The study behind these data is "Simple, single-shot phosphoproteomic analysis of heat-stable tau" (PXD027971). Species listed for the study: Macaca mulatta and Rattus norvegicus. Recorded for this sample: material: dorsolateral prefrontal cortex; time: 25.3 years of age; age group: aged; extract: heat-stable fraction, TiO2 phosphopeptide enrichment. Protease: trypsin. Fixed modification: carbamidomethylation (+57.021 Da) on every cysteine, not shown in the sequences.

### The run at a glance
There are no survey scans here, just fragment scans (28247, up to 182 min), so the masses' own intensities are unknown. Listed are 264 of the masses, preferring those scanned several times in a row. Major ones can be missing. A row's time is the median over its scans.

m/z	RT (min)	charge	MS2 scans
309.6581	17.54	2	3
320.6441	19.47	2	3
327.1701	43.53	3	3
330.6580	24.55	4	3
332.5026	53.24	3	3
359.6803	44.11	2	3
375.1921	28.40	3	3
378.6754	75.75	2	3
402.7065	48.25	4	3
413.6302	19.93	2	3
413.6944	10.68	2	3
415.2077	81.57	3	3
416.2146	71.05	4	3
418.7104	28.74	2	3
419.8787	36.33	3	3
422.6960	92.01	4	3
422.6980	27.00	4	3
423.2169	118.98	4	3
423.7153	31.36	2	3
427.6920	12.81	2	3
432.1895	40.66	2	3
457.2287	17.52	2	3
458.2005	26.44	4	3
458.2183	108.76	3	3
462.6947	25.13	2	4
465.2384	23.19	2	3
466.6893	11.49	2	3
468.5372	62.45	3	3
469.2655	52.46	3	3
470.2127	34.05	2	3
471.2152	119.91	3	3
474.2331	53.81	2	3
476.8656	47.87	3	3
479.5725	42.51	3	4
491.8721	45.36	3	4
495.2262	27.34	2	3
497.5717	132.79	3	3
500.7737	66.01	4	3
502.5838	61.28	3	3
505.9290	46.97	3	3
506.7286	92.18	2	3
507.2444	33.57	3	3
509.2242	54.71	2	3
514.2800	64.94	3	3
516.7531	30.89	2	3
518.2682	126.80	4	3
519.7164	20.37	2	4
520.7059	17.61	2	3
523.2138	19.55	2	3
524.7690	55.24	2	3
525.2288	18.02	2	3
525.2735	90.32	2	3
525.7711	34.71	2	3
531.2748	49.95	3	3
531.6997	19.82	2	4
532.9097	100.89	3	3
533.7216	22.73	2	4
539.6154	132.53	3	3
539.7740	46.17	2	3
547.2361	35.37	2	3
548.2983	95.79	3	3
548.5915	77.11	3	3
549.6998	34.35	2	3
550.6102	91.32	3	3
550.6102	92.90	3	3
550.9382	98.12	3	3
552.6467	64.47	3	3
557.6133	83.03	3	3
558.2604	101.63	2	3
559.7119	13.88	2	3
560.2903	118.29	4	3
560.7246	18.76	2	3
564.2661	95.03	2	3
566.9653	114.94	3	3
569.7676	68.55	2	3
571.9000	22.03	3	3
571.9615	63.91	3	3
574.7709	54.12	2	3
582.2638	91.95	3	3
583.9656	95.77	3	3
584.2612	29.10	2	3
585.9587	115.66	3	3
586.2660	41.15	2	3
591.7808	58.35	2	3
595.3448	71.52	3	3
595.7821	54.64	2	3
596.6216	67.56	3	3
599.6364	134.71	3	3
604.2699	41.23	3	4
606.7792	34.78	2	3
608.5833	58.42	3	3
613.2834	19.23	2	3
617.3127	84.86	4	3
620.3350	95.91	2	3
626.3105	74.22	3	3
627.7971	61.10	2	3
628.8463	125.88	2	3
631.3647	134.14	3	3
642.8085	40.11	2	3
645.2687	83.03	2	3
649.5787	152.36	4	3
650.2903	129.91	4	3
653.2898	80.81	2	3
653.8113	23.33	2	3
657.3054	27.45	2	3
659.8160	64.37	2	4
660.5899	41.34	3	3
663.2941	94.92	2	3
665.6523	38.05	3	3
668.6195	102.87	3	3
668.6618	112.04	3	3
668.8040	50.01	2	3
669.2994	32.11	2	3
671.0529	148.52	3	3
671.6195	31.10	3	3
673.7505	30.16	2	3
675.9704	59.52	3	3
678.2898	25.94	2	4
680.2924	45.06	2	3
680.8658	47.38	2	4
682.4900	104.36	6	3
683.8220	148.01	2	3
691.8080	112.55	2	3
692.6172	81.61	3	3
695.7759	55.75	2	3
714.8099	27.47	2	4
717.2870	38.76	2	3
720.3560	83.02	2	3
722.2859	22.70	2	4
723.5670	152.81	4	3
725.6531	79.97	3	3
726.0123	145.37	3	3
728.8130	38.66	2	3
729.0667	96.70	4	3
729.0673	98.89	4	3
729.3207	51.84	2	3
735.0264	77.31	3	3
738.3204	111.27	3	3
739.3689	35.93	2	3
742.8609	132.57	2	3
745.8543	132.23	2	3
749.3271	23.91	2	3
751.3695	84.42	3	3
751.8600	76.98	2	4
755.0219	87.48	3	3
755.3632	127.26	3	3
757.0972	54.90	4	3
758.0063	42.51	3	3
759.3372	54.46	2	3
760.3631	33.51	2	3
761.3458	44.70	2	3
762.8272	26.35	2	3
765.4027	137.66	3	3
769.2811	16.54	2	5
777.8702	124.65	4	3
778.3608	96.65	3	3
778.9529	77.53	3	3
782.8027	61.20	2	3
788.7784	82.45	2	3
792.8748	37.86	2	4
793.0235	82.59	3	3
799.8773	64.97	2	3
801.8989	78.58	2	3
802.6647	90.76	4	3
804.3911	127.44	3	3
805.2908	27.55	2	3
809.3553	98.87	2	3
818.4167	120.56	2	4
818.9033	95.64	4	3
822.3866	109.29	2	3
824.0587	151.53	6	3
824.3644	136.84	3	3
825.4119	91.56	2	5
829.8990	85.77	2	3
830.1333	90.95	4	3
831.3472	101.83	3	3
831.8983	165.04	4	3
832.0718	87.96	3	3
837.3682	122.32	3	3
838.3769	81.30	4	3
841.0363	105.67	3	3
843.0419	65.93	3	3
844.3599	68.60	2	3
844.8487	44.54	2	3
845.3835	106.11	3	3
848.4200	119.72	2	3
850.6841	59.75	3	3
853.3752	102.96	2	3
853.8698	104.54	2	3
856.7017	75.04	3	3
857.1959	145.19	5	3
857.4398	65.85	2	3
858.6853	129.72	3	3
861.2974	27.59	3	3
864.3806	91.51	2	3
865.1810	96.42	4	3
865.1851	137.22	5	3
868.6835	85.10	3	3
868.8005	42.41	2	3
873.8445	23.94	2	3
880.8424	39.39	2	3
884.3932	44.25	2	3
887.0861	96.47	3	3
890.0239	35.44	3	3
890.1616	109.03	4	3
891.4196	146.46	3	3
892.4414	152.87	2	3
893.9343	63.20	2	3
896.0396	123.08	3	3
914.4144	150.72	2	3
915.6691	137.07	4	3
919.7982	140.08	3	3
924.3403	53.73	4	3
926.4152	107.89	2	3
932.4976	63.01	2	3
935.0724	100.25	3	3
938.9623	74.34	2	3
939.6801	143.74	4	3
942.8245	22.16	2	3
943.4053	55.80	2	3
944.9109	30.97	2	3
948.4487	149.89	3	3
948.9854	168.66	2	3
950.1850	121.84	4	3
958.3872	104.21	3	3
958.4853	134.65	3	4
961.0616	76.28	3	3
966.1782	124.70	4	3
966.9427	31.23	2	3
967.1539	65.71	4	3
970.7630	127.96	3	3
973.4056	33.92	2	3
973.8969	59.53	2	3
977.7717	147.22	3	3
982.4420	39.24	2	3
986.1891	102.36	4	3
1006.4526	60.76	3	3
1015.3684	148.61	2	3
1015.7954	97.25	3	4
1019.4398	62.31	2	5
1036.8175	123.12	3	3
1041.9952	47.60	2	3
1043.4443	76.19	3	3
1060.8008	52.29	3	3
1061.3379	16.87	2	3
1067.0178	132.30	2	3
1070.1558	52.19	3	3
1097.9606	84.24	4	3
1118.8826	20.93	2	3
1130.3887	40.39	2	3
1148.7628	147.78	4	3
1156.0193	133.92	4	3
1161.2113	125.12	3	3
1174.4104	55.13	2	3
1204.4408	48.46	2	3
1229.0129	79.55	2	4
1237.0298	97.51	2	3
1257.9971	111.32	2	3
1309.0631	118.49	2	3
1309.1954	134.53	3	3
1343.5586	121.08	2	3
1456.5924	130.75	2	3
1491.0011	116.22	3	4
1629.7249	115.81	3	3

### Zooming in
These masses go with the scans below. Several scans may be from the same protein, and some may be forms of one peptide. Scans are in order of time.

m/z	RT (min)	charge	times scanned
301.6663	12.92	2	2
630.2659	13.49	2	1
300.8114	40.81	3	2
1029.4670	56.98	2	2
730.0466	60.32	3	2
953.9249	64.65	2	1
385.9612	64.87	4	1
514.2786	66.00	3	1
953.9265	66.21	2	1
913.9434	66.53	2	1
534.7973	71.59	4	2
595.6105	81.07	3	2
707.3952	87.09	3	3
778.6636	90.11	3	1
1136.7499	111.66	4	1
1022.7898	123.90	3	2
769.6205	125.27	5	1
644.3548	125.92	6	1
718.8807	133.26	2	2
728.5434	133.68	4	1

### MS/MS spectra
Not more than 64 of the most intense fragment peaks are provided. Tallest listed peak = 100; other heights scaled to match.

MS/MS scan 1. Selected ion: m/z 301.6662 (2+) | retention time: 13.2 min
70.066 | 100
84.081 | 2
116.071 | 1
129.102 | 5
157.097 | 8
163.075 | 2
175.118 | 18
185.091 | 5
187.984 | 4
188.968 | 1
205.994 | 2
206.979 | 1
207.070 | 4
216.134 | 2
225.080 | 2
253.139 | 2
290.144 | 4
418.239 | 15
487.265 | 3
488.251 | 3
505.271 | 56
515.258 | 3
Suggested sequence: not identified

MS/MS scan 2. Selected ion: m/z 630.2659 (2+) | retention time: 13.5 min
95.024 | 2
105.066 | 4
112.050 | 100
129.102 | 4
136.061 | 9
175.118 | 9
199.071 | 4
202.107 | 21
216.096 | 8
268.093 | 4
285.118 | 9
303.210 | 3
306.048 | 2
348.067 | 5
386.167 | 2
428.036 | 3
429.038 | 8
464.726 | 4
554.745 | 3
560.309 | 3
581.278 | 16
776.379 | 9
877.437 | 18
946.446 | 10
Suggested sequence: SQS[Phospho]TSEQEKR 0.98
Protein: BCR activator of RhoGEF and GTPase (BCR, F6Y8F5)
Peak labels: 175.118 y1, 303.210 y2, 560.309 y4, 776.379 y6, 877.437 y7, 216.096 b2, 946.446 y8-H3PO4, 199.071 b2-NH3, 285.118 b3-H3PO4, 386.167 b4-H3PO4, 581.278 parent-H3PO4(2+)

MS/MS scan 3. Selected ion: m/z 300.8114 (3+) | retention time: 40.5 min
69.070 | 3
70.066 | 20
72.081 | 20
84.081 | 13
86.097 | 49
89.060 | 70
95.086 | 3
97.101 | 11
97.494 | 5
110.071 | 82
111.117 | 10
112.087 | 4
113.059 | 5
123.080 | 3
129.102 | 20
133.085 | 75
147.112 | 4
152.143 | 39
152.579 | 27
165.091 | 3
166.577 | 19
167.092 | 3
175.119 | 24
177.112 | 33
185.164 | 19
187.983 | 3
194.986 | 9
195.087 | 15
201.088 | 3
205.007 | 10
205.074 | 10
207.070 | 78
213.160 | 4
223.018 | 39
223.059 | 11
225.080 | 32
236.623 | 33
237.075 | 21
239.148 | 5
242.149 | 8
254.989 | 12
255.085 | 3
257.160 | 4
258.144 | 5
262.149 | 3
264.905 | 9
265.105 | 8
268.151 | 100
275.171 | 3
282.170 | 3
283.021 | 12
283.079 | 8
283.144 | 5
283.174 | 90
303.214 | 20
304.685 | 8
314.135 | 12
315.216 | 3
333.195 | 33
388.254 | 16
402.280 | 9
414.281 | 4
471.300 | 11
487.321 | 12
Suggested sequence: HGHS[Phospho]VKR 0.99
Protein: Caskin-1 (CASKIN1, F6QHA2)
Peak labels: 175.119 y1, 303.214 y2, 402.280 y3, 195.087 b2, 166.577 b3(2+), 471.300 y4-H3PO4, 304.685 y5-H3PO4(2+), 333.195 y6-H3PO4(2+), 314.135 b3-H2O, 201.088 b4-H3PO4(2+), 167.092 a2, 268.151 parent-H3PO4(3+), 72.081 imm V, 84.081 imm K-NH3, 110.071 imm H, 112.087 imm R-NH3

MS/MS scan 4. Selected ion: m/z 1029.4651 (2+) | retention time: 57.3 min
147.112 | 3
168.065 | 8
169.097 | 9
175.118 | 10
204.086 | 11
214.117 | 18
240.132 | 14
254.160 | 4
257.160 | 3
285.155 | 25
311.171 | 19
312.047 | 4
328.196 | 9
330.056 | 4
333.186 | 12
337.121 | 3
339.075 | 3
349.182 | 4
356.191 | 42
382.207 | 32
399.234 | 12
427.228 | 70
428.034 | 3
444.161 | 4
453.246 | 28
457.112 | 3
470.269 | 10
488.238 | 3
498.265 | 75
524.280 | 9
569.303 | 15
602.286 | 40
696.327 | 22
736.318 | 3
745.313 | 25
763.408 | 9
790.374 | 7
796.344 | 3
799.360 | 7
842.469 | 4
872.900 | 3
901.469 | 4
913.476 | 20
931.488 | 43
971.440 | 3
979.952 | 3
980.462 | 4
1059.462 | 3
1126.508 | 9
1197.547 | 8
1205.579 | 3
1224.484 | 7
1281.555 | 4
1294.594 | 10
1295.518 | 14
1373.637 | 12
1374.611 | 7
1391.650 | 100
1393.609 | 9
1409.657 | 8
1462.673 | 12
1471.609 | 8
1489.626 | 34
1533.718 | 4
Suggested sequence: AAAAAAAAPPAPTEGAS[Phospho]PGDSAR 0.99
Protein: Caskin-1 (CASKIN1, F6QHA2)
Peak labels: 175.118 y1, 333.186 y3, 602.286 y6, 1224.484 y12, 1295.518 y13, 1489.626 y15, 745.313 y15(2+), 214.117 b3, 285.155 b4, 356.191 b5, 427.228 b6, 498.265 b7, 569.303 b8, 763.408 b10, 931.488 b12, 799.360 y9-H3PO4, 1126.508 y12-H3PO4, 1197.547 y13-H3PO4, 1294.594 y14-H3PO4, 1391.650 y15-H3PO4, 1471.609 y15-H2O, 696.327 y15-H3PO4(2+), 736.318 y15-H2O(2+), 1462.673 y16-H3PO4, 1533.718 y17-H3PO4, 257.160 a4, 328.196 a5, 399.234 a6, 470.269 a7, 169.097 int. AP, 240.132 int. AAP, 311.171 int. AAAP

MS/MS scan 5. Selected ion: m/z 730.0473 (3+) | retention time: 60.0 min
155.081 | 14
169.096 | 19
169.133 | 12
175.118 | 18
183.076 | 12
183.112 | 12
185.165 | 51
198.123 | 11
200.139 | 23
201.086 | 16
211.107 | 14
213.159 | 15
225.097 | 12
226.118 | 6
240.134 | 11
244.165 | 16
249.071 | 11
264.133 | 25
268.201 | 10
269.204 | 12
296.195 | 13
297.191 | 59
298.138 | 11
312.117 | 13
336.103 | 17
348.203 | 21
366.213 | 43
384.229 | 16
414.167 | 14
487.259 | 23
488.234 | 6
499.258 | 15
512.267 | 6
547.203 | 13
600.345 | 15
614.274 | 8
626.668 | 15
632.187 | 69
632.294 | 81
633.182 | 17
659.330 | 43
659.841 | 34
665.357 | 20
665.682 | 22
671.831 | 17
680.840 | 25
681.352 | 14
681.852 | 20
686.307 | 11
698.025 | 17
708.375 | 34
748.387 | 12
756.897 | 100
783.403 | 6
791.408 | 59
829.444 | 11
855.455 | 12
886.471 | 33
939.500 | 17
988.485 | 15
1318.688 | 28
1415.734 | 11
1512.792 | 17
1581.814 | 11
Suggested sequence: VIPAKS[Phospho]PPPPTHGTQLGAPSR 0.99
Protein: Myocyte enhancer factor 2D (MEF2D, F6VKY1)
Peak labels: 175.118 y1, 487.259 y5, 600.345 y6, 829.444 y8, 886.471 y9, 512.267 y10(2+), 1318.688 y13, 659.841 y13(2+), 1415.734 y14, 708.375 y14(2+), 1512.792 y15, 756.897 y15(2+), 988.485 y19(2+), 659.330 y19(3+), 213.159 b2, 748.387 y15-NH3(2+), 1581.814 y16-H3PO4, 791.408 y16-H3PO4(2+), 855.455 y17-H3PO4(2+), 939.500 y19-H3PO4(2+), 671.831 b13-NH3(2+), 185.165 a2, 226.118 int. GAP, 297.191 int. PAK

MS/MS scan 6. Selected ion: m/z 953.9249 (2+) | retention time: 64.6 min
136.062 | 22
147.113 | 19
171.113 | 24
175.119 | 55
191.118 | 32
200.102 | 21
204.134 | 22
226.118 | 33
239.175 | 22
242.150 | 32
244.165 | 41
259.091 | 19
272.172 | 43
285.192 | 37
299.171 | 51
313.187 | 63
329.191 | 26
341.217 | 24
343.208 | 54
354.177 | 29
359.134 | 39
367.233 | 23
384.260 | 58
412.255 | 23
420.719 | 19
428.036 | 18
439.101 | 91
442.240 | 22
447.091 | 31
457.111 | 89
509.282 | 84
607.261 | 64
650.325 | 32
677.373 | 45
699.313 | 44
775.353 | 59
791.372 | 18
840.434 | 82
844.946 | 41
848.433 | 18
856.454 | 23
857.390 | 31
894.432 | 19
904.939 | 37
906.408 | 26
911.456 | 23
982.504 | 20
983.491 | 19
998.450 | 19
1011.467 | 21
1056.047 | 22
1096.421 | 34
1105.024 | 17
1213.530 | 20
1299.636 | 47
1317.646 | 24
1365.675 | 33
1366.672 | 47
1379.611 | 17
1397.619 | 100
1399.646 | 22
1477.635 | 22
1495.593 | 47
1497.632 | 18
Suggested sequence: VAAGLPSGSAGPS[Phospho]PAPS[Phospho]PAR 0.98
Protein: Caskin-1 (CASKIN1, F6QHA2)
Peak labels: 175.119 y1, 343.208 y3, 607.261 y5, 775.353 y7, 1096.421 y10, 1495.593 y15, 171.113 b2, 242.150 b3, 299.171 b4, 412.255 b5, 509.282 y5-H3PO4, 677.373 y7-H3PO4, 998.450 y10-H3PO4, 1213.530 y13-H3PO4, 699.313 y15-H3PO4(2+), 384.260 a5, 904.939 parent-H3PO4(2+), 200.102 int. AAG, 226.118 int. AGP, 313.187 int. AAGL

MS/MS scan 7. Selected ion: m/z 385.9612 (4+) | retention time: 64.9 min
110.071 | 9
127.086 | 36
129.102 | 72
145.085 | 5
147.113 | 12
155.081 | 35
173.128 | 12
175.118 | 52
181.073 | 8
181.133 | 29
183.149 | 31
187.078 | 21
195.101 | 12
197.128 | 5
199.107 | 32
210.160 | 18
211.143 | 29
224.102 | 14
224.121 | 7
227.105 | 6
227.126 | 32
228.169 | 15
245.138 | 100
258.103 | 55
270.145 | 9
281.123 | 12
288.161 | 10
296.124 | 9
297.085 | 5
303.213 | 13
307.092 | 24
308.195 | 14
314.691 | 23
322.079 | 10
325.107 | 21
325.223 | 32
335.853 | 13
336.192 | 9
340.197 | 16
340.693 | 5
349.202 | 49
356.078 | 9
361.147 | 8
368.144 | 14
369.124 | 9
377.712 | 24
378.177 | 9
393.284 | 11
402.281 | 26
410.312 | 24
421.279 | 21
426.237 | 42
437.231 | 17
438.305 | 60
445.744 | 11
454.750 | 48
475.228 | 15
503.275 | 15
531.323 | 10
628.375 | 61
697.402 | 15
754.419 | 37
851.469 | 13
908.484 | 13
Suggested sequence: KVPLPGPGS[Phospho]PEVKR 0.99
Protein: Caskin-1 (CASKIN1, F6QHA2)
Peak labels: 175.118 y1, 303.213 y2, 402.281 y3, 531.323 y4, 628.375 y5, 314.691 y5(2+), 475.228 y8(2+), 228.169 b2, 325.223 b3, 438.305 b4, 697.402 y6-H3PO4, 349.202 y6-H3PO4(2+), 754.419 y7-H3PO4, 377.712 y7-H3PO4(2+), 851.469 y8-H3PO4, 426.237 y8-H3PO4(2+), 908.484 y9-H3PO4, 454.750 y9-H3PO4(2+), 503.275 y10-H3PO4(2+), 210.160 b2-H2O, 211.143 b2-NH3, 308.195 b3-NH3, 421.279 b4-NH3, 410.312 a4, 127.086 int. PG-CO, 155.081 int. PG, 197.128 int. VP, 322.079 int. PGS[Phospho]

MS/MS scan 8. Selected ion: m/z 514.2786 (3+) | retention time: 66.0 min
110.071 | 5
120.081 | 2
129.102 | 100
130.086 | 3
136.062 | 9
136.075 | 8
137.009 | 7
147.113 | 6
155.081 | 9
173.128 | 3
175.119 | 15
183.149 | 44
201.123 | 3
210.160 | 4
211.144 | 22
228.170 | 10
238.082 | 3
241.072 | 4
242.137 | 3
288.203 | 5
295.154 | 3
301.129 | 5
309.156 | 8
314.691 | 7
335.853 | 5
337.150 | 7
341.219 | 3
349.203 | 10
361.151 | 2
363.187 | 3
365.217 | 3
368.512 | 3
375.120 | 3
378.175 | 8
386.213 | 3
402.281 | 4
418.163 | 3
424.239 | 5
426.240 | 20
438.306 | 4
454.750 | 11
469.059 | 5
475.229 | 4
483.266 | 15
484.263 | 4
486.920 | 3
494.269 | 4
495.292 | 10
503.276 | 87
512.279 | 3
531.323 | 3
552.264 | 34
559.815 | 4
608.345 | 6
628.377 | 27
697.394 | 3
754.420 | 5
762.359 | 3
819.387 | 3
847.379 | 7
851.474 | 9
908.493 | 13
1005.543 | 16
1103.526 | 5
The same neutral mass as scan 7, in a different charge state. The peaks in common include scan 7's b2, b4, y1, y3, y4, y5, y5(2+) and y8(2+).
Suggested sequence: KVPLPGPGS[Phospho]PEVKR 0.99
Protein: Caskin-1 (CASKIN1, F6QHA2)
Peak labels: 175.119 y1, 402.281 y3, 531.323 y4, 628.377 y5, 314.691 y5(2+), 475.229 y8(2+), 1103.526 y10, 552.264 y10(2+), 228.170 b2, 438.306 b4, 697.394 y6-H3PO4, 349.203 y6-H3PO4(2+), 754.420 y7-H3PO4, 851.474 y8-H3PO4, 426.240 y8-H3PO4(2+), 908.493 y9-H3PO4, 454.750 y9-H3PO4(2+), 1005.543 y10-H3PO4, 503.276 y10-H3PO4(2+), 559.815 y11-H3PO4(2+), 608.345 y12-H3PO4(2+), 210.160 b2-H2O, 211.144 b2-NH3, 365.217 b8-NH3(2+), 155.081 int. PG, 309.156 int. PGPG

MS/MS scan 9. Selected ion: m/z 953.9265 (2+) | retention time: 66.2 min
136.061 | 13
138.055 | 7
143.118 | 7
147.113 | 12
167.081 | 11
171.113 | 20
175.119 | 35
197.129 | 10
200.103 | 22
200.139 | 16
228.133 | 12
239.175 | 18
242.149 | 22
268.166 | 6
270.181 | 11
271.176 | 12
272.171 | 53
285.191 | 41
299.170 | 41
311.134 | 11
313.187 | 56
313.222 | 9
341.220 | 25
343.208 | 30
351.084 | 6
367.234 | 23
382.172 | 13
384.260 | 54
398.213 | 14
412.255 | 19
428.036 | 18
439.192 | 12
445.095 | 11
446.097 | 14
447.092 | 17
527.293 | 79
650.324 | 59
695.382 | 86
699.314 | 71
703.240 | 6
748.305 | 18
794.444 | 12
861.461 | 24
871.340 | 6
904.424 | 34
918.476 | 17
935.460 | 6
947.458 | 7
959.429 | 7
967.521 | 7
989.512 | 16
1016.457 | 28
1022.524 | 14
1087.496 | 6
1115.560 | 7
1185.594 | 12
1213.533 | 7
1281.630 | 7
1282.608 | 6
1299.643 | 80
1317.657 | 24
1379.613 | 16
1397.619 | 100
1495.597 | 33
The same precursor as scan 6, but 2 min later. A modification may sit on another residue here, which would move the fragments between the two sites. Recurring here: scan 6's b2, b3, b4, b5, y1, y3 and y15.
Suggested sequence: VAAGLPSGS[Phospho]AGPS[Phospho]PAPSPAR 0.75; VAAGLPS[Phospho]GSAGPS[Phospho]PAPSPAR 0.20
The peaks do not settle the modification site.
Protein: Caskin-1 (CASKIN1, F6QHA2)
Peak labels under the best match: 175.119 y1, 343.208 y3, 527.293 y5, 695.382 y7, 959.429 y9, 1016.457 y10, 1087.496 y11, 1495.597 y15, 748.305 y15(2+), 171.113 b2, 242.149 b3, 299.170 b4, 412.255 b5, 861.461 y9-H3PO4, 918.476 y10-H3PO4, 989.512 y11-H3PO4, 1213.533 y13-H3PO4, 1397.619 y15-H3PO4, 699.314 y15-H3PO4(2+), 143.118 a2, 271.176 a4, 384.260 a5, 200.103 int. AAG, 268.166 int. GLP, 313.187 int. AAGL

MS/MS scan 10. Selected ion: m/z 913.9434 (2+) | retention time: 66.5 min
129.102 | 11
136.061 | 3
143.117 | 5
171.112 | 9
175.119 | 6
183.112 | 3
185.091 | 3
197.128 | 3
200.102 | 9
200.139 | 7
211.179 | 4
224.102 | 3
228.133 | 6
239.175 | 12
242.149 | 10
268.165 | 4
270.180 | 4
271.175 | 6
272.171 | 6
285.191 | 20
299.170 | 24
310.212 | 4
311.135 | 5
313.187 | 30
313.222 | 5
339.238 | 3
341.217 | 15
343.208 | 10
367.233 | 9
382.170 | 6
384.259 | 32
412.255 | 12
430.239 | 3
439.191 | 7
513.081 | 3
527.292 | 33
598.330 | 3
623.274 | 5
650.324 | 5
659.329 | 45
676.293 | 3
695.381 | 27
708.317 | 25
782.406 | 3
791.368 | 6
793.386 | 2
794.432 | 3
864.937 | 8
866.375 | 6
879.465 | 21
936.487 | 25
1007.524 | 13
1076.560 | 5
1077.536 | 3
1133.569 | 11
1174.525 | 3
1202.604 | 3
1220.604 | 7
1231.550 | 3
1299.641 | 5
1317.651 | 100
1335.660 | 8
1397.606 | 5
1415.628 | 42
Relative to scan 6, the neutral mass is about 79.96 Da lighter. The peaks in common include that scan's b2, b3, b4, b5, y1 and y3. Shifted by that mass: that scan's y5 to 527.292, y7 to 695.381, y15 to 1415.628.
Suggested sequence: VAAGLPSGS[Phospho]AGPSPAPSPAR 0.99
Protein: Caskin-1 (CASKIN1, F6QHA2)
Peak labels: 175.119 y1, 343.208 y3, 430.239 y4, 527.292 y5, 598.330 y6, 695.381 y7, 782.406 y8, 879.465 y9, 936.487 y10, 1007.524 y11, 1174.525 y12, 1231.550 y13, 1415.628 y15, 708.317 y15(2+), 171.112 b2, 242.149 b3, 299.170 b4, 412.255 b5, 1133.569 y13-H3PO4, 1220.604 y14-H3PO4, 1317.651 y15-H3PO4, 1397.606 y15-H2O, 659.329 y15-H3PO4(2+), 1202.604 b15-H3PO4, 143.117 a2, 271.175 a4, 384.259 a5, 185.091 int. PS, 200.102 int. AAG, 268.165 int. GLP, 313.187 int. AAGL

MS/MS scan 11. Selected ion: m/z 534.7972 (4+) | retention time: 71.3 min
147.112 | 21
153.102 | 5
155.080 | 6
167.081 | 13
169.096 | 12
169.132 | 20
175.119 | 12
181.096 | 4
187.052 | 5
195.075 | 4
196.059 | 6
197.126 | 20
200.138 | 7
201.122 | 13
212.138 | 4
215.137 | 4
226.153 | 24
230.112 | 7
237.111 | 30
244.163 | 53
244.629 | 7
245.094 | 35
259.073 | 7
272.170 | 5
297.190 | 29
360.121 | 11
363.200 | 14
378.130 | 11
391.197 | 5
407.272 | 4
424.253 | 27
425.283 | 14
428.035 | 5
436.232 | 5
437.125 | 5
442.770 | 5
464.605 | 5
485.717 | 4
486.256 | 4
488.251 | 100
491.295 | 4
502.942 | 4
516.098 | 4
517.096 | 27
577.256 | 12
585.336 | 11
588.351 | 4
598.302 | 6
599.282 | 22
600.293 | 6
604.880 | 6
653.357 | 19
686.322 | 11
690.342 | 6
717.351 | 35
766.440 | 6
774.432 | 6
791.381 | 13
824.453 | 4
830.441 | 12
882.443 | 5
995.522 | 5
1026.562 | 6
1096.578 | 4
Suggested sequence: KPAKPPVS[Phospho]PKPVLTQPM[Oxidation]PK 0.99
Protein: Caskin-1 (CASKIN1, F6QHA2)
Peak labels: 147.112 y1, 244.163 y2, 391.197 y3, 488.251 y4, 244.629 y4(2+), 717.351 y6, 830.441 y7, 1026.562 y9, 226.153 b2, 297.190 b3, 425.283 b4, 995.522 b18(2+), 424.253 y4-CH4SO, 599.282 y5-NH3, 653.357 y6-CH4SO, 766.440 y7-CH4SO, 407.272 b4-H2O, 442.770 b9-H3PO4(2+), 604.880 b12-H3PO4(2+), 169.096 int. PA, 169.132 int. PV-CO, 197.126 int. PV, 200.138 int. AK, 215.137 int. LT, 230.112 int. TQ, 245.094 int. PM[Oxidation], 491.295 int. PAKPP, 686.322 int. PPVS[Phospho]PK

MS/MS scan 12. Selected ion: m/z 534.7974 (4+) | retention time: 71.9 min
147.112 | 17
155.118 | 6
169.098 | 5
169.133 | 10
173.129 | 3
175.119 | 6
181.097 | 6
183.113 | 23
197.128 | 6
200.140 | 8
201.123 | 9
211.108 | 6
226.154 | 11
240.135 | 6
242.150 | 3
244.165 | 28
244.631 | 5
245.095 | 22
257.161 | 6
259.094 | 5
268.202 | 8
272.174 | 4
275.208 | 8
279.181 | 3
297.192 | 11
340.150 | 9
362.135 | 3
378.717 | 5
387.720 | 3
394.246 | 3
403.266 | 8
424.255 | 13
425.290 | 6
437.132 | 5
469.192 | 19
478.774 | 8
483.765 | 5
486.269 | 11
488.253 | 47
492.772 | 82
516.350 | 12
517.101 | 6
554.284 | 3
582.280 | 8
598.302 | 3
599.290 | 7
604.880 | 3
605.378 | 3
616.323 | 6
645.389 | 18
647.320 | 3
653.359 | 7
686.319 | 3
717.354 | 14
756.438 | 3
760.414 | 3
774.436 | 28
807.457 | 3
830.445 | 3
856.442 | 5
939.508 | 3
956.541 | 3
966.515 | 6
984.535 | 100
Same precursor as scan 11. Recurring here: scan 11's b3, b4, y1, y2, y4, y4(2+), y6 and y7.
Suggested sequence: KPAKPPVS[Phospho]PKPVLTQPM[Oxidation]PK 0.99
Protein: Caskin-1 (CASKIN1, F6QHA2)
Peak labels: 147.112 y1, 244.165 y2, 488.253 y4, 244.631 y4(2+), 717.354 y6, 830.445 y7, 856.442 y15(2+), 226.154 b2, 297.192 b3, 425.290 b4, 424.255 y4-CH4SO, 599.290 y5-NH3, 653.359 y6-CH4SO, 807.457 y15-H3PO4(2+), 279.181 b3-H2O, 394.246 b8-H3PO4(2+), 604.880 b12-H3PO4(2+), 605.378 b12-H3PO4(2+) iso1

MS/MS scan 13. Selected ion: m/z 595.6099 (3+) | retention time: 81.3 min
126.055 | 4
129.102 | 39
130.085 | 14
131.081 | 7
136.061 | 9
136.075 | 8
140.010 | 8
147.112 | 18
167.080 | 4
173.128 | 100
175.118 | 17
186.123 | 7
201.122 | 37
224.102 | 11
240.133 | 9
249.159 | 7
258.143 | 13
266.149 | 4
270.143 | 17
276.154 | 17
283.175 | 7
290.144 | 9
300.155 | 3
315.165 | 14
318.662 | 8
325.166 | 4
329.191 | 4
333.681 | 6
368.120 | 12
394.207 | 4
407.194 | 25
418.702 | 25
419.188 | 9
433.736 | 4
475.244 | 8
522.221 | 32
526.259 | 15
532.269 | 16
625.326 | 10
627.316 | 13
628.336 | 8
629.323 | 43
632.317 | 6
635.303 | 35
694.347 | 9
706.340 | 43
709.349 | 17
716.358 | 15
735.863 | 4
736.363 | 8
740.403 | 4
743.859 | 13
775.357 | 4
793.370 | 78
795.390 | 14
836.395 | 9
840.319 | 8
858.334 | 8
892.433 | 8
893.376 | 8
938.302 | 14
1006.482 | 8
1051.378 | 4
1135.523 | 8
Suggested sequence: SLS[Phospho]PGKENVSALDMEK 0.99
Protein: Pinin (PNN, H9FVZ6)
Peak labels: 147.112 y1, 276.154 y2, 407.194 y3, 522.221 y4, 635.303 y5, 706.340 y6, 793.370 y7, 892.433 y8, 1006.482 y9, 1135.523 y10, 632.317 y11(2+), 709.349 y13(2+), 201.122 b2, 368.120 b3, 893.376 b8, 129.102 y1-H2O, 130.085 y1-NH3, 258.143 y2-H2O, 775.357 y7-H2O, 743.859 y14-H3PO4(2+), 270.143 b3-H3PO4, 795.390 b8-H3PO4, 173.128 a2, 186.123 int. GK, 283.175 int. PGK, 300.155 int. ALD, 315.165 int. GKE, 526.259 int. PGKEN, 625.326 int. PGKENV

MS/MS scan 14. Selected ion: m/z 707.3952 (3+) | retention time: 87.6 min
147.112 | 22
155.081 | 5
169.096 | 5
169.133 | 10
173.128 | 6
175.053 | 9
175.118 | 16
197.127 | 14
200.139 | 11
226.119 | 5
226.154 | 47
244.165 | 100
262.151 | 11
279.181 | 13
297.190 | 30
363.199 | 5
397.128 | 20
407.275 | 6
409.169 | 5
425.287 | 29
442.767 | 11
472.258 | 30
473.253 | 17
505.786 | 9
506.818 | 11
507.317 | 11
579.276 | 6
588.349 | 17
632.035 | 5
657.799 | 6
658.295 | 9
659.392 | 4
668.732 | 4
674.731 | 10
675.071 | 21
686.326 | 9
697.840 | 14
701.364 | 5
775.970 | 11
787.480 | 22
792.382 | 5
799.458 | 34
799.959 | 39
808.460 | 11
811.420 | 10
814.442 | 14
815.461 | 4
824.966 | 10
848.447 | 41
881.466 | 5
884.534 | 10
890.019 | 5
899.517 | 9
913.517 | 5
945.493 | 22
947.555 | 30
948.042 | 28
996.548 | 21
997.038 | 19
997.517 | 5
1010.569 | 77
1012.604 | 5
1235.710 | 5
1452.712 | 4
Against scan 11, this peptide measures about 16.00 Da lighter. Recurring here: that scan's b2, b3, b4, y1 and y2. Shifted by that mass: that scan's y4 to 472.258, y6 to 701.364, y7 to 814.442, y9 to 1010.569.
Suggested sequence: KPAKPPVS[Phospho]PKPVLTQPMPK 0.99
Protein: Caskin-1 (CASKIN1, F6QHA2)
Peak labels: 147.112 y1, 244.165 y2, 472.258 y4, 701.364 y6, 814.442 y7, 913.517 y8, 1010.569 y9, 505.786 y9(2+), 1235.710 y11, 848.447 y15(2+), 996.548 y18(2+), 226.154 b2, 297.190 b3, 425.287 b4, 824.966 b15(2+), 799.458 y15-H3PO4(2+), 947.555 y18-H3PO4(2+), 279.181 b3-H2O, 407.275 b4-H2O, 787.480 b8-H3PO4, 884.534 b9-H3PO4, 442.767 b9-H3PO4(2+), 506.818 b10-H3PO4(2+), 775.970 b15-H3PO4(2+), 890.019 b17-H3PO4(2+), 674.731 parent-H3PO4(3+), 169.096 int. PA, 169.133 int. PV-CO, 197.127 int. PV, 200.139 int. AK, 226.119 int. QP, 686.326 int. PPVS[Phospho]PK, 507.317 b10-H3PO4(2+) iso1, 675.071 parent-H3PO4(3+) iso1, 799.959 y15-H3PO4(2+) iso1

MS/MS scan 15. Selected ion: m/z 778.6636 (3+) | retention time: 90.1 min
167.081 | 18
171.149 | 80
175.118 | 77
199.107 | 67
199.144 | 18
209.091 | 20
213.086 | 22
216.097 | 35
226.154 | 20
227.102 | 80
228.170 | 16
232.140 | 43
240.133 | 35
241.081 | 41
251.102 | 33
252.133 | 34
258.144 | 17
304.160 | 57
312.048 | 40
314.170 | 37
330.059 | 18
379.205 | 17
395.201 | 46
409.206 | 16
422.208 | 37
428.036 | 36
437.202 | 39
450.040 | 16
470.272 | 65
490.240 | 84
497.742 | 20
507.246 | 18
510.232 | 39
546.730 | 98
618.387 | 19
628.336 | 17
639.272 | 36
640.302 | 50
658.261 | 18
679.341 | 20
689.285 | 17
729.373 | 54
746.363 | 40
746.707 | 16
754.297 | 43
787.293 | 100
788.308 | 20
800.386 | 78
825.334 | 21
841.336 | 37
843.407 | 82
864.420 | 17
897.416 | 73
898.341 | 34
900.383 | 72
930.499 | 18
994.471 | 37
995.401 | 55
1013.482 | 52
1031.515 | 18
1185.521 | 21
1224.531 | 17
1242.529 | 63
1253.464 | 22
Suggested sequence: HMSSSQELLGDGPPGPSS[Phospho]PMSR 0.75; HMSSSQELLGDGPPGPS[Phospho]SPMSR 0.15
The peaks do not settle the modification site.
Protein: Caskin-1 (CASKIN1, F6QHA2)
Peak labels under the best match: 175.118 y1, 490.240 y4, 841.336 y7, 898.341 y8, 995.401 y9, 546.730 y10(2+), 658.261 b6, 787.293 b7, 900.383 b8, 1013.482 b9, 507.246 b9(2+), 1185.521 b11, 1242.529 b12, 800.386 y8-H3PO4, 897.416 y9-H3PO4, 994.471 y10-H3PO4, 497.742 y10-H3PO4(2+), 213.086 b4-H2O(2+), 1224.531 b12-H2O, 252.133 int. GPP

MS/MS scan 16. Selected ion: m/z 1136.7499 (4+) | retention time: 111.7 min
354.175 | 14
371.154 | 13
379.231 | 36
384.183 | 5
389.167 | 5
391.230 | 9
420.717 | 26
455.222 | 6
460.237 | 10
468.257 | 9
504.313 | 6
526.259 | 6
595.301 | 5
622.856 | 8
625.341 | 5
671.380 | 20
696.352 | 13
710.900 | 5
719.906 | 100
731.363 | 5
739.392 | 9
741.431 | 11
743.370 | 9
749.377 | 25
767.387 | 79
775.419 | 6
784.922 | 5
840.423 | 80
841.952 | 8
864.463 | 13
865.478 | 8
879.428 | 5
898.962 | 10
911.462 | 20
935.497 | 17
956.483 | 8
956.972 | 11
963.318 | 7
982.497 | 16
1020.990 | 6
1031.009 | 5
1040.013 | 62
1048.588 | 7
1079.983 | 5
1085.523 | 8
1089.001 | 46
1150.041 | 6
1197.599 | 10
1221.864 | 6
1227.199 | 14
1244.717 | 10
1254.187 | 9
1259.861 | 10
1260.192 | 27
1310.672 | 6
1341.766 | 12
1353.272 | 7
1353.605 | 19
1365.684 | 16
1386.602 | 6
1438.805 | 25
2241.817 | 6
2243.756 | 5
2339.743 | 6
Suggested sequence: TASEPPLAPPVS[Phospho]EEEDEEEEEEEDDNEPPPVIAPRPEHTK 0.90
Protein: Serine/threonine-protein kinase PAK 3 (EGK_20830, A0A8J8YBR7)
Peak labels: 935.497 y8, 468.257 y8(2+), 1048.588 y9, 1244.717 y11, 622.856 y11(2+), 1341.766 y12, 671.380 y12(2+), 1438.805 y13, 719.906 y13(2+), 898.962 y16(2+), 956.483 y17(2+), 1020.990 y18(2+), 1085.523 y19(2+), 1150.041 y20(2+), 1259.861 y32(3+), 1353.605 y35(3+), 389.167 b4, 696.352 b7, 767.387 b8, 864.463 b9, 710.900 y13-H2O(2+), 775.419 y14-H2O(2+), 371.154 b4-H2O, 749.377 b8-H2O, 739.392 a8, 379.231 int. PPLA, 391.230 int. PPPV, 504.313 int. PPPVI, 1260.192 y32(3+) iso1

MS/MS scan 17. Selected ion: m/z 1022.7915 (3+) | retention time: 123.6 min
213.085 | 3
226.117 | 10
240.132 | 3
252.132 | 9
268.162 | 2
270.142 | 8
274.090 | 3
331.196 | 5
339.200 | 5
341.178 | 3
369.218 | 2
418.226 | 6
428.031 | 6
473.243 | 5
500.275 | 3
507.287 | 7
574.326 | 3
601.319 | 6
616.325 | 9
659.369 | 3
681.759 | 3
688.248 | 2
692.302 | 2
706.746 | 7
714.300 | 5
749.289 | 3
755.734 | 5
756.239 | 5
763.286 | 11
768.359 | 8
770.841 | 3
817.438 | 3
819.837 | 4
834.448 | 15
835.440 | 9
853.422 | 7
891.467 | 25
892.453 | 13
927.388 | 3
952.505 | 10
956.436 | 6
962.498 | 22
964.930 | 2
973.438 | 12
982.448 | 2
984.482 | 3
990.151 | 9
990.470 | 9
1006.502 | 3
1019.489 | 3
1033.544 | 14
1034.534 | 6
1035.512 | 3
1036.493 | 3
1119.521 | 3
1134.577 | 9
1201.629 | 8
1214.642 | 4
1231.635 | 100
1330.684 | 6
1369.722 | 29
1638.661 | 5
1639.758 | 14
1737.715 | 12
Suggested sequence: YAAS[Phospho]DS[Phospho]EPERDELLVPTAAGPYATVQR 0.85
Protein: Caskin-1 (CASKIN1, F6QHA2)
Peak labels: 574.326 y5, 834.448 y7, 891.467 y8, 962.498 y9, 1033.544 y10, 1134.577 y11, 1231.635 y12, 616.325 y12(2+), 1330.684 y13, 755.734 b12(2+), 473.243 y9-NH3(2+), 892.453 y17-NH3(2+), 1034.534 y19-H2O(2+), 706.746 b12-H3PO4(2+), 763.286 b13-H3PO4(2+), 1638.661 b14-H3PO4, 819.837 b14-H3PO4(2+), 1737.715 b15-H3PO4, 226.117 int. AGP, 252.132 int. PTA-H2O, 270.142 int. PTA, 341.178 int. PTAA, 756.239 b12(2+) iso1

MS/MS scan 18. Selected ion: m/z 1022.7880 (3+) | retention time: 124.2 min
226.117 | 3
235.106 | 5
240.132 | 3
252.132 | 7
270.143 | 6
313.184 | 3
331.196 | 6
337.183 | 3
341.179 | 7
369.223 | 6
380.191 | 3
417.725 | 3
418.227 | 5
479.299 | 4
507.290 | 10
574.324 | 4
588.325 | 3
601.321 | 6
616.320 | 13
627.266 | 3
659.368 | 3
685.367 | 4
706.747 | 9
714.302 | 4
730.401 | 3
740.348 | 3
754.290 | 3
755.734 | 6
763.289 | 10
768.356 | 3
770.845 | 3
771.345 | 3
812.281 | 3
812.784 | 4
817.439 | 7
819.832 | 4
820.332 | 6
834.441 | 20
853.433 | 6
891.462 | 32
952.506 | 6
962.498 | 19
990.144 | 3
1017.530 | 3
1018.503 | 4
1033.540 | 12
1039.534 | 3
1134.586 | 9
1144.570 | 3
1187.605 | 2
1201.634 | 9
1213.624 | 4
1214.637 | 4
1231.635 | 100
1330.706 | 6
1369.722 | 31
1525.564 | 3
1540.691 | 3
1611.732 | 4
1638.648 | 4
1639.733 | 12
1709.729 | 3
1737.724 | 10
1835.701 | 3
The same precursor as scan 17. The peaks in common include that scan's y7, y8, y9, y10, y11, y12, y12(2+) and y13.
Suggested sequence: YAAS[Phospho]DS[Phospho]EPERDELLVPTAAGPYATVQR 0.90
Protein: Caskin-1 (CASKIN1, F6QHA2)
Peak labels: 574.324 y5, 834.441 y7, 417.725 y7(2+), 891.462 y8, 962.498 y9, 1033.540 y10, 1134.586 y11, 1231.635 y12, 616.320 y12(2+), 1330.706 y13, 235.106 b2, 755.734 b12(2+), 812.281 b13(2+), 1835.701 b15, 1213.624 y12-H2O, 706.747 b12-H3PO4(2+), 1525.564 b13-H3PO4, 763.289 b13-H3PO4(2+), 1638.648 b14-H3PO4, 819.832 b14-H3PO4(2+), 1737.724 b15-H3PO4, 226.117 int. AGP, 252.132 int. PTA-H2O, 270.143 int. PTA, 341.179 int. PTAA, 627.266 int. PERDE, 740.348 int. PERDEL, 812.784 b13(2+) iso1, 820.332 b14-H3PO4(2+) iso1, 1214.637 y12-H2O iso1

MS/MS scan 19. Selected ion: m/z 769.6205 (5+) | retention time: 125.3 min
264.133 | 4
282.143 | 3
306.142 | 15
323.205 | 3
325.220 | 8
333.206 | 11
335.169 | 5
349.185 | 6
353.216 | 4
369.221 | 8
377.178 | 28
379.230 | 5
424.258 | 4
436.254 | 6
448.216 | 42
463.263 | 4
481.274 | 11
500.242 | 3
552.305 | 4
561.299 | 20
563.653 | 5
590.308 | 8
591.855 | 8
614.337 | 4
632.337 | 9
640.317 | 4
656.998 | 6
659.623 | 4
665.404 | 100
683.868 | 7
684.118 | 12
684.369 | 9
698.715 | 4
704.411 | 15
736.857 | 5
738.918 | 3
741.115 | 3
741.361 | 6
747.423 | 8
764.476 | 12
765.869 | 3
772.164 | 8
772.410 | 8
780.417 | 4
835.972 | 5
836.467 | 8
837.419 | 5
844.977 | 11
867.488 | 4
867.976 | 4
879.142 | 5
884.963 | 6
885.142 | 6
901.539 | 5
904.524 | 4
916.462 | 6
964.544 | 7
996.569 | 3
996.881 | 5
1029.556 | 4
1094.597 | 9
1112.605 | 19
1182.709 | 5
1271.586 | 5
Suggested sequence: [Gln->pyro-Glu]-QPPAALAKPPGTPPSLGTSPVKPPS[Phospho]PGAPALHVPAKPPR 0.85
Protein: Caskin-1 (CASKIN1, F6QHA2)
Peak labels: 369.221 y3, 665.404 y6, 333.206 y6(2+), 764.476 y7, 901.539 y8, 1182.709 y11, 591.855 y11(2+), 704.411 y14(2+), 884.963 y17(2+), 590.308 y17(3+), 879.142 y26(3+), 306.142 b3, 377.178 b4, 448.216 b5, 561.299 b6, 632.337 b7, 1112.605 b12, 738.918 y15-H3PO4(2+), 835.972 y17-H3PO4(2+), 1094.597 b12-H2O, 1029.556 b22-H2O(2+), 349.185 a4, 264.133 int. PPS-H2O, 282.143 int. PPS, 323.205 int. KPP, 325.220 int. PVK, 353.216 int. PAAL, 836.467 y17-H3PO4(2+) iso1

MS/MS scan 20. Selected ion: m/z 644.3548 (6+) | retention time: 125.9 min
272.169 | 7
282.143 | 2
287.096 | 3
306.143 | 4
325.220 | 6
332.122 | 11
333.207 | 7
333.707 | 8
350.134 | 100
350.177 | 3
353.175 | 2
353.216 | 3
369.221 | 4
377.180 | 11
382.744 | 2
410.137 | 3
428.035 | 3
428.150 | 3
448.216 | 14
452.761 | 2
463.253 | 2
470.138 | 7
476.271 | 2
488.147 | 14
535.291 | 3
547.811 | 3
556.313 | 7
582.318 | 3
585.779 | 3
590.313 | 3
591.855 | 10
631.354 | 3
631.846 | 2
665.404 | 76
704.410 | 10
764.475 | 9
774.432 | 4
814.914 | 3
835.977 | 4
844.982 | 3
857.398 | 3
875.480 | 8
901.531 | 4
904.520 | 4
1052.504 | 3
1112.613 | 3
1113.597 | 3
Suggested sequence: QPPAALAKPPGT[Phospho]PPSLGTSPVKPPSPGAPALHVPAKPPR 0.25; QPPAALAKPPGTPPSLGTSPVKPPS[Phospho]PGAPALHVPAKPPR 0.15; QPPAALAKPPGTPPSLGTS[Phospho]PVKPPSPGAPALHVPAKPPR 0.15
The peaks do not settle the modification site.
Protein: Caskin-1 (CASKIN1, F6QHA2), if the peptide is right
Peak labels under the best match: 272.169 y2, 369.221 y3, 665.404 y6, 333.207 y6(2+), 764.475 y7, 382.744 y7(2+), 901.531 y8, 591.855 y11(2+), 704.410 y14(2+), 844.982 y17(2+), 835.977 y17-H2O(2+), 306.143 b3-NH3, 377.180 b4-NH3, 448.216 b5-NH3, 631.354 b7-H2O, 556.313 b12-H3PO4(2+), 282.143 int. PPS, 325.220 int. PVK, 353.216 int. PAAL

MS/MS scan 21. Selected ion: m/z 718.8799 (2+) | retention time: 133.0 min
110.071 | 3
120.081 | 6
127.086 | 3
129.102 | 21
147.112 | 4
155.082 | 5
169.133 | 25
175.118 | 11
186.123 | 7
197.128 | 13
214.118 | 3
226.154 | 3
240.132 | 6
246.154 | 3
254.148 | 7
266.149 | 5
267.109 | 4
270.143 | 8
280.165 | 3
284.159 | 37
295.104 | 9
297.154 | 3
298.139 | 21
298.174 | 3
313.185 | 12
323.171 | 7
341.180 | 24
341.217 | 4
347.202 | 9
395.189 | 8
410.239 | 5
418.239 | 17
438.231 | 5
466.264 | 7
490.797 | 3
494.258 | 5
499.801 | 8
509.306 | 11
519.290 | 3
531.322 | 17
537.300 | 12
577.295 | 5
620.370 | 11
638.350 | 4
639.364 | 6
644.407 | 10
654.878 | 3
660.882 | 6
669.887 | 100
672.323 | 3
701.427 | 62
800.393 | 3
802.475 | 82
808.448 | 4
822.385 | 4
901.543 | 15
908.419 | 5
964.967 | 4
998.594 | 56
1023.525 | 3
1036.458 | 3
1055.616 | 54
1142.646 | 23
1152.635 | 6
Suggested sequence: T[Phospho]LSGPVTGLLATAR 0.99
Protein: Caskin-1 (CASKIN1, F6QHA2)
Peak labels: 175.118 y1, 246.154 y2, 347.202 y3, 418.239 y4, 531.322 y5, 644.407 y6, 701.427 y7, 802.475 y8, 901.543 y9, 998.594 y10, 499.801 y10(2+), 1055.616 y11, 1142.646 y12, 295.104 b2, 490.797 y10-H2O(2+), 197.128 b2-H3PO4, 284.159 b3-H3PO4, 341.180 b4-H3PO4, 438.231 b5-H3PO4, 537.300 b6-H3PO4, 638.350 b7-H3PO4, 808.448 b9-H3PO4, 267.109 a2, 669.887 parent-H3PO4(2+), 127.086 int. GP-CO, 155.082 int. GP, 254.148 int. GPV, 280.165 int. PVT-H2O, 298.174 int. PVT

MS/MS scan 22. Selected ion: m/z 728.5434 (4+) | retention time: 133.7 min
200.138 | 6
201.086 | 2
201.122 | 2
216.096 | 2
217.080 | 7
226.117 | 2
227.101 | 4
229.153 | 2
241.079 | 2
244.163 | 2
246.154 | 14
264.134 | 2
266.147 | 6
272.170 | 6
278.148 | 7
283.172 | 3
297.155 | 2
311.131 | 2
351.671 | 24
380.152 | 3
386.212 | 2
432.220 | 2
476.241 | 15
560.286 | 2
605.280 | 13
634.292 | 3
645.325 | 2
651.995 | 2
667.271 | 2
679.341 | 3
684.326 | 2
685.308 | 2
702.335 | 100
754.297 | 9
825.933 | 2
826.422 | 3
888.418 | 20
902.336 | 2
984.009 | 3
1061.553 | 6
Suggested sequence: unknown

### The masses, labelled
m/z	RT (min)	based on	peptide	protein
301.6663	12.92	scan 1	unlabelled	-
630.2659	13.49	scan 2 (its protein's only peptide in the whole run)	SQS[Phospho]TSEQEKR	BCR (rests on one peptide)
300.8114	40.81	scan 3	HGHS[Phospho]VKR	CASKIN1
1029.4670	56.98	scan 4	AAAAAAAAPPAPTEGAS[Phospho]PGDSAR	CASKIN1
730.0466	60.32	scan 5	VIPAKS[Phospho]PPPPTHGTQLGAPSR	MEF2D
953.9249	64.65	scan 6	VAAGLPSGSAGPS[Phospho]PAPS[Phospho]PAR	CASKIN1
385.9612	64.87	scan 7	KVPLPGPGS[Phospho]PEVKR	CASKIN1
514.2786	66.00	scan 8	KVPLPGPGS[Phospho]PEVKR	CASKIN1
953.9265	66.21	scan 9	VAAGLPSGS[Phospho]AGPS[Phospho]PAPSPAR (site uncertain)	CASKIN1
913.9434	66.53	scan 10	VAAGLPSGS[Phospho]AGPSPAPSPAR	CASKIN1
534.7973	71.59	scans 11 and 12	KPAKPPVS[Phospho]PKPVLTQPM[Oxidation]PK	CASKIN1
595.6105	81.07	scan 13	SLS[Phospho]PGKENVSALDMEK	PNN
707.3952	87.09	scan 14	KPAKPPVS[Phospho]PKPVLTQPMPK	CASKIN1
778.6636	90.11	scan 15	HMSSSQELLGDGPPGPSS[Phospho]PMSR (site uncertain)	CASKIN1
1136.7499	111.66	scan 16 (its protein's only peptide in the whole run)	TASEPPLAPPVS[Phospho]EEEDEEEEEEEDDNEPPPVIAPRPEHTK	Serine/threonine-protein kinase PAK 3 (A0A8J8YBR7) (rests on one peptide)
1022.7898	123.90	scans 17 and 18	YAAS[Phospho]DS[Phospho]EPERDELLVPTAAGPYATVQR	CASKIN1
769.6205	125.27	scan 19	[Gln->pyro-Glu]-QPPAALAKPPGTPPSLGTSPVKPPS[Phospho]PGAPALHVPAKPPR	CASKIN1
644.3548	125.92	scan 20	QPPAALAKPPGT[Phospho]PPSLGTSPVKPPSPGAPALHVPAKPPR (only a guess)	CASKIN1, if the peptide is right
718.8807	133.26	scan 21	T[Phospho]LSGPVTGLLATAR	CASKIN1
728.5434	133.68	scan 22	unlabelled	-

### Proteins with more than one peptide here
- Scans 3, 4, 6, 7, 8, 9, 10, 11, 12, 14, 15, 17, 18, 19 and 21: 9 peptides of Caskin-1 (CASKIN1, F6QHA2). These scans cover residues 702-723, 747-753, 886-912, 1065-1078, 1220-1238, 1249-1262 and 1286-1367 of its 1428 residues. Scan 20 may belong here too.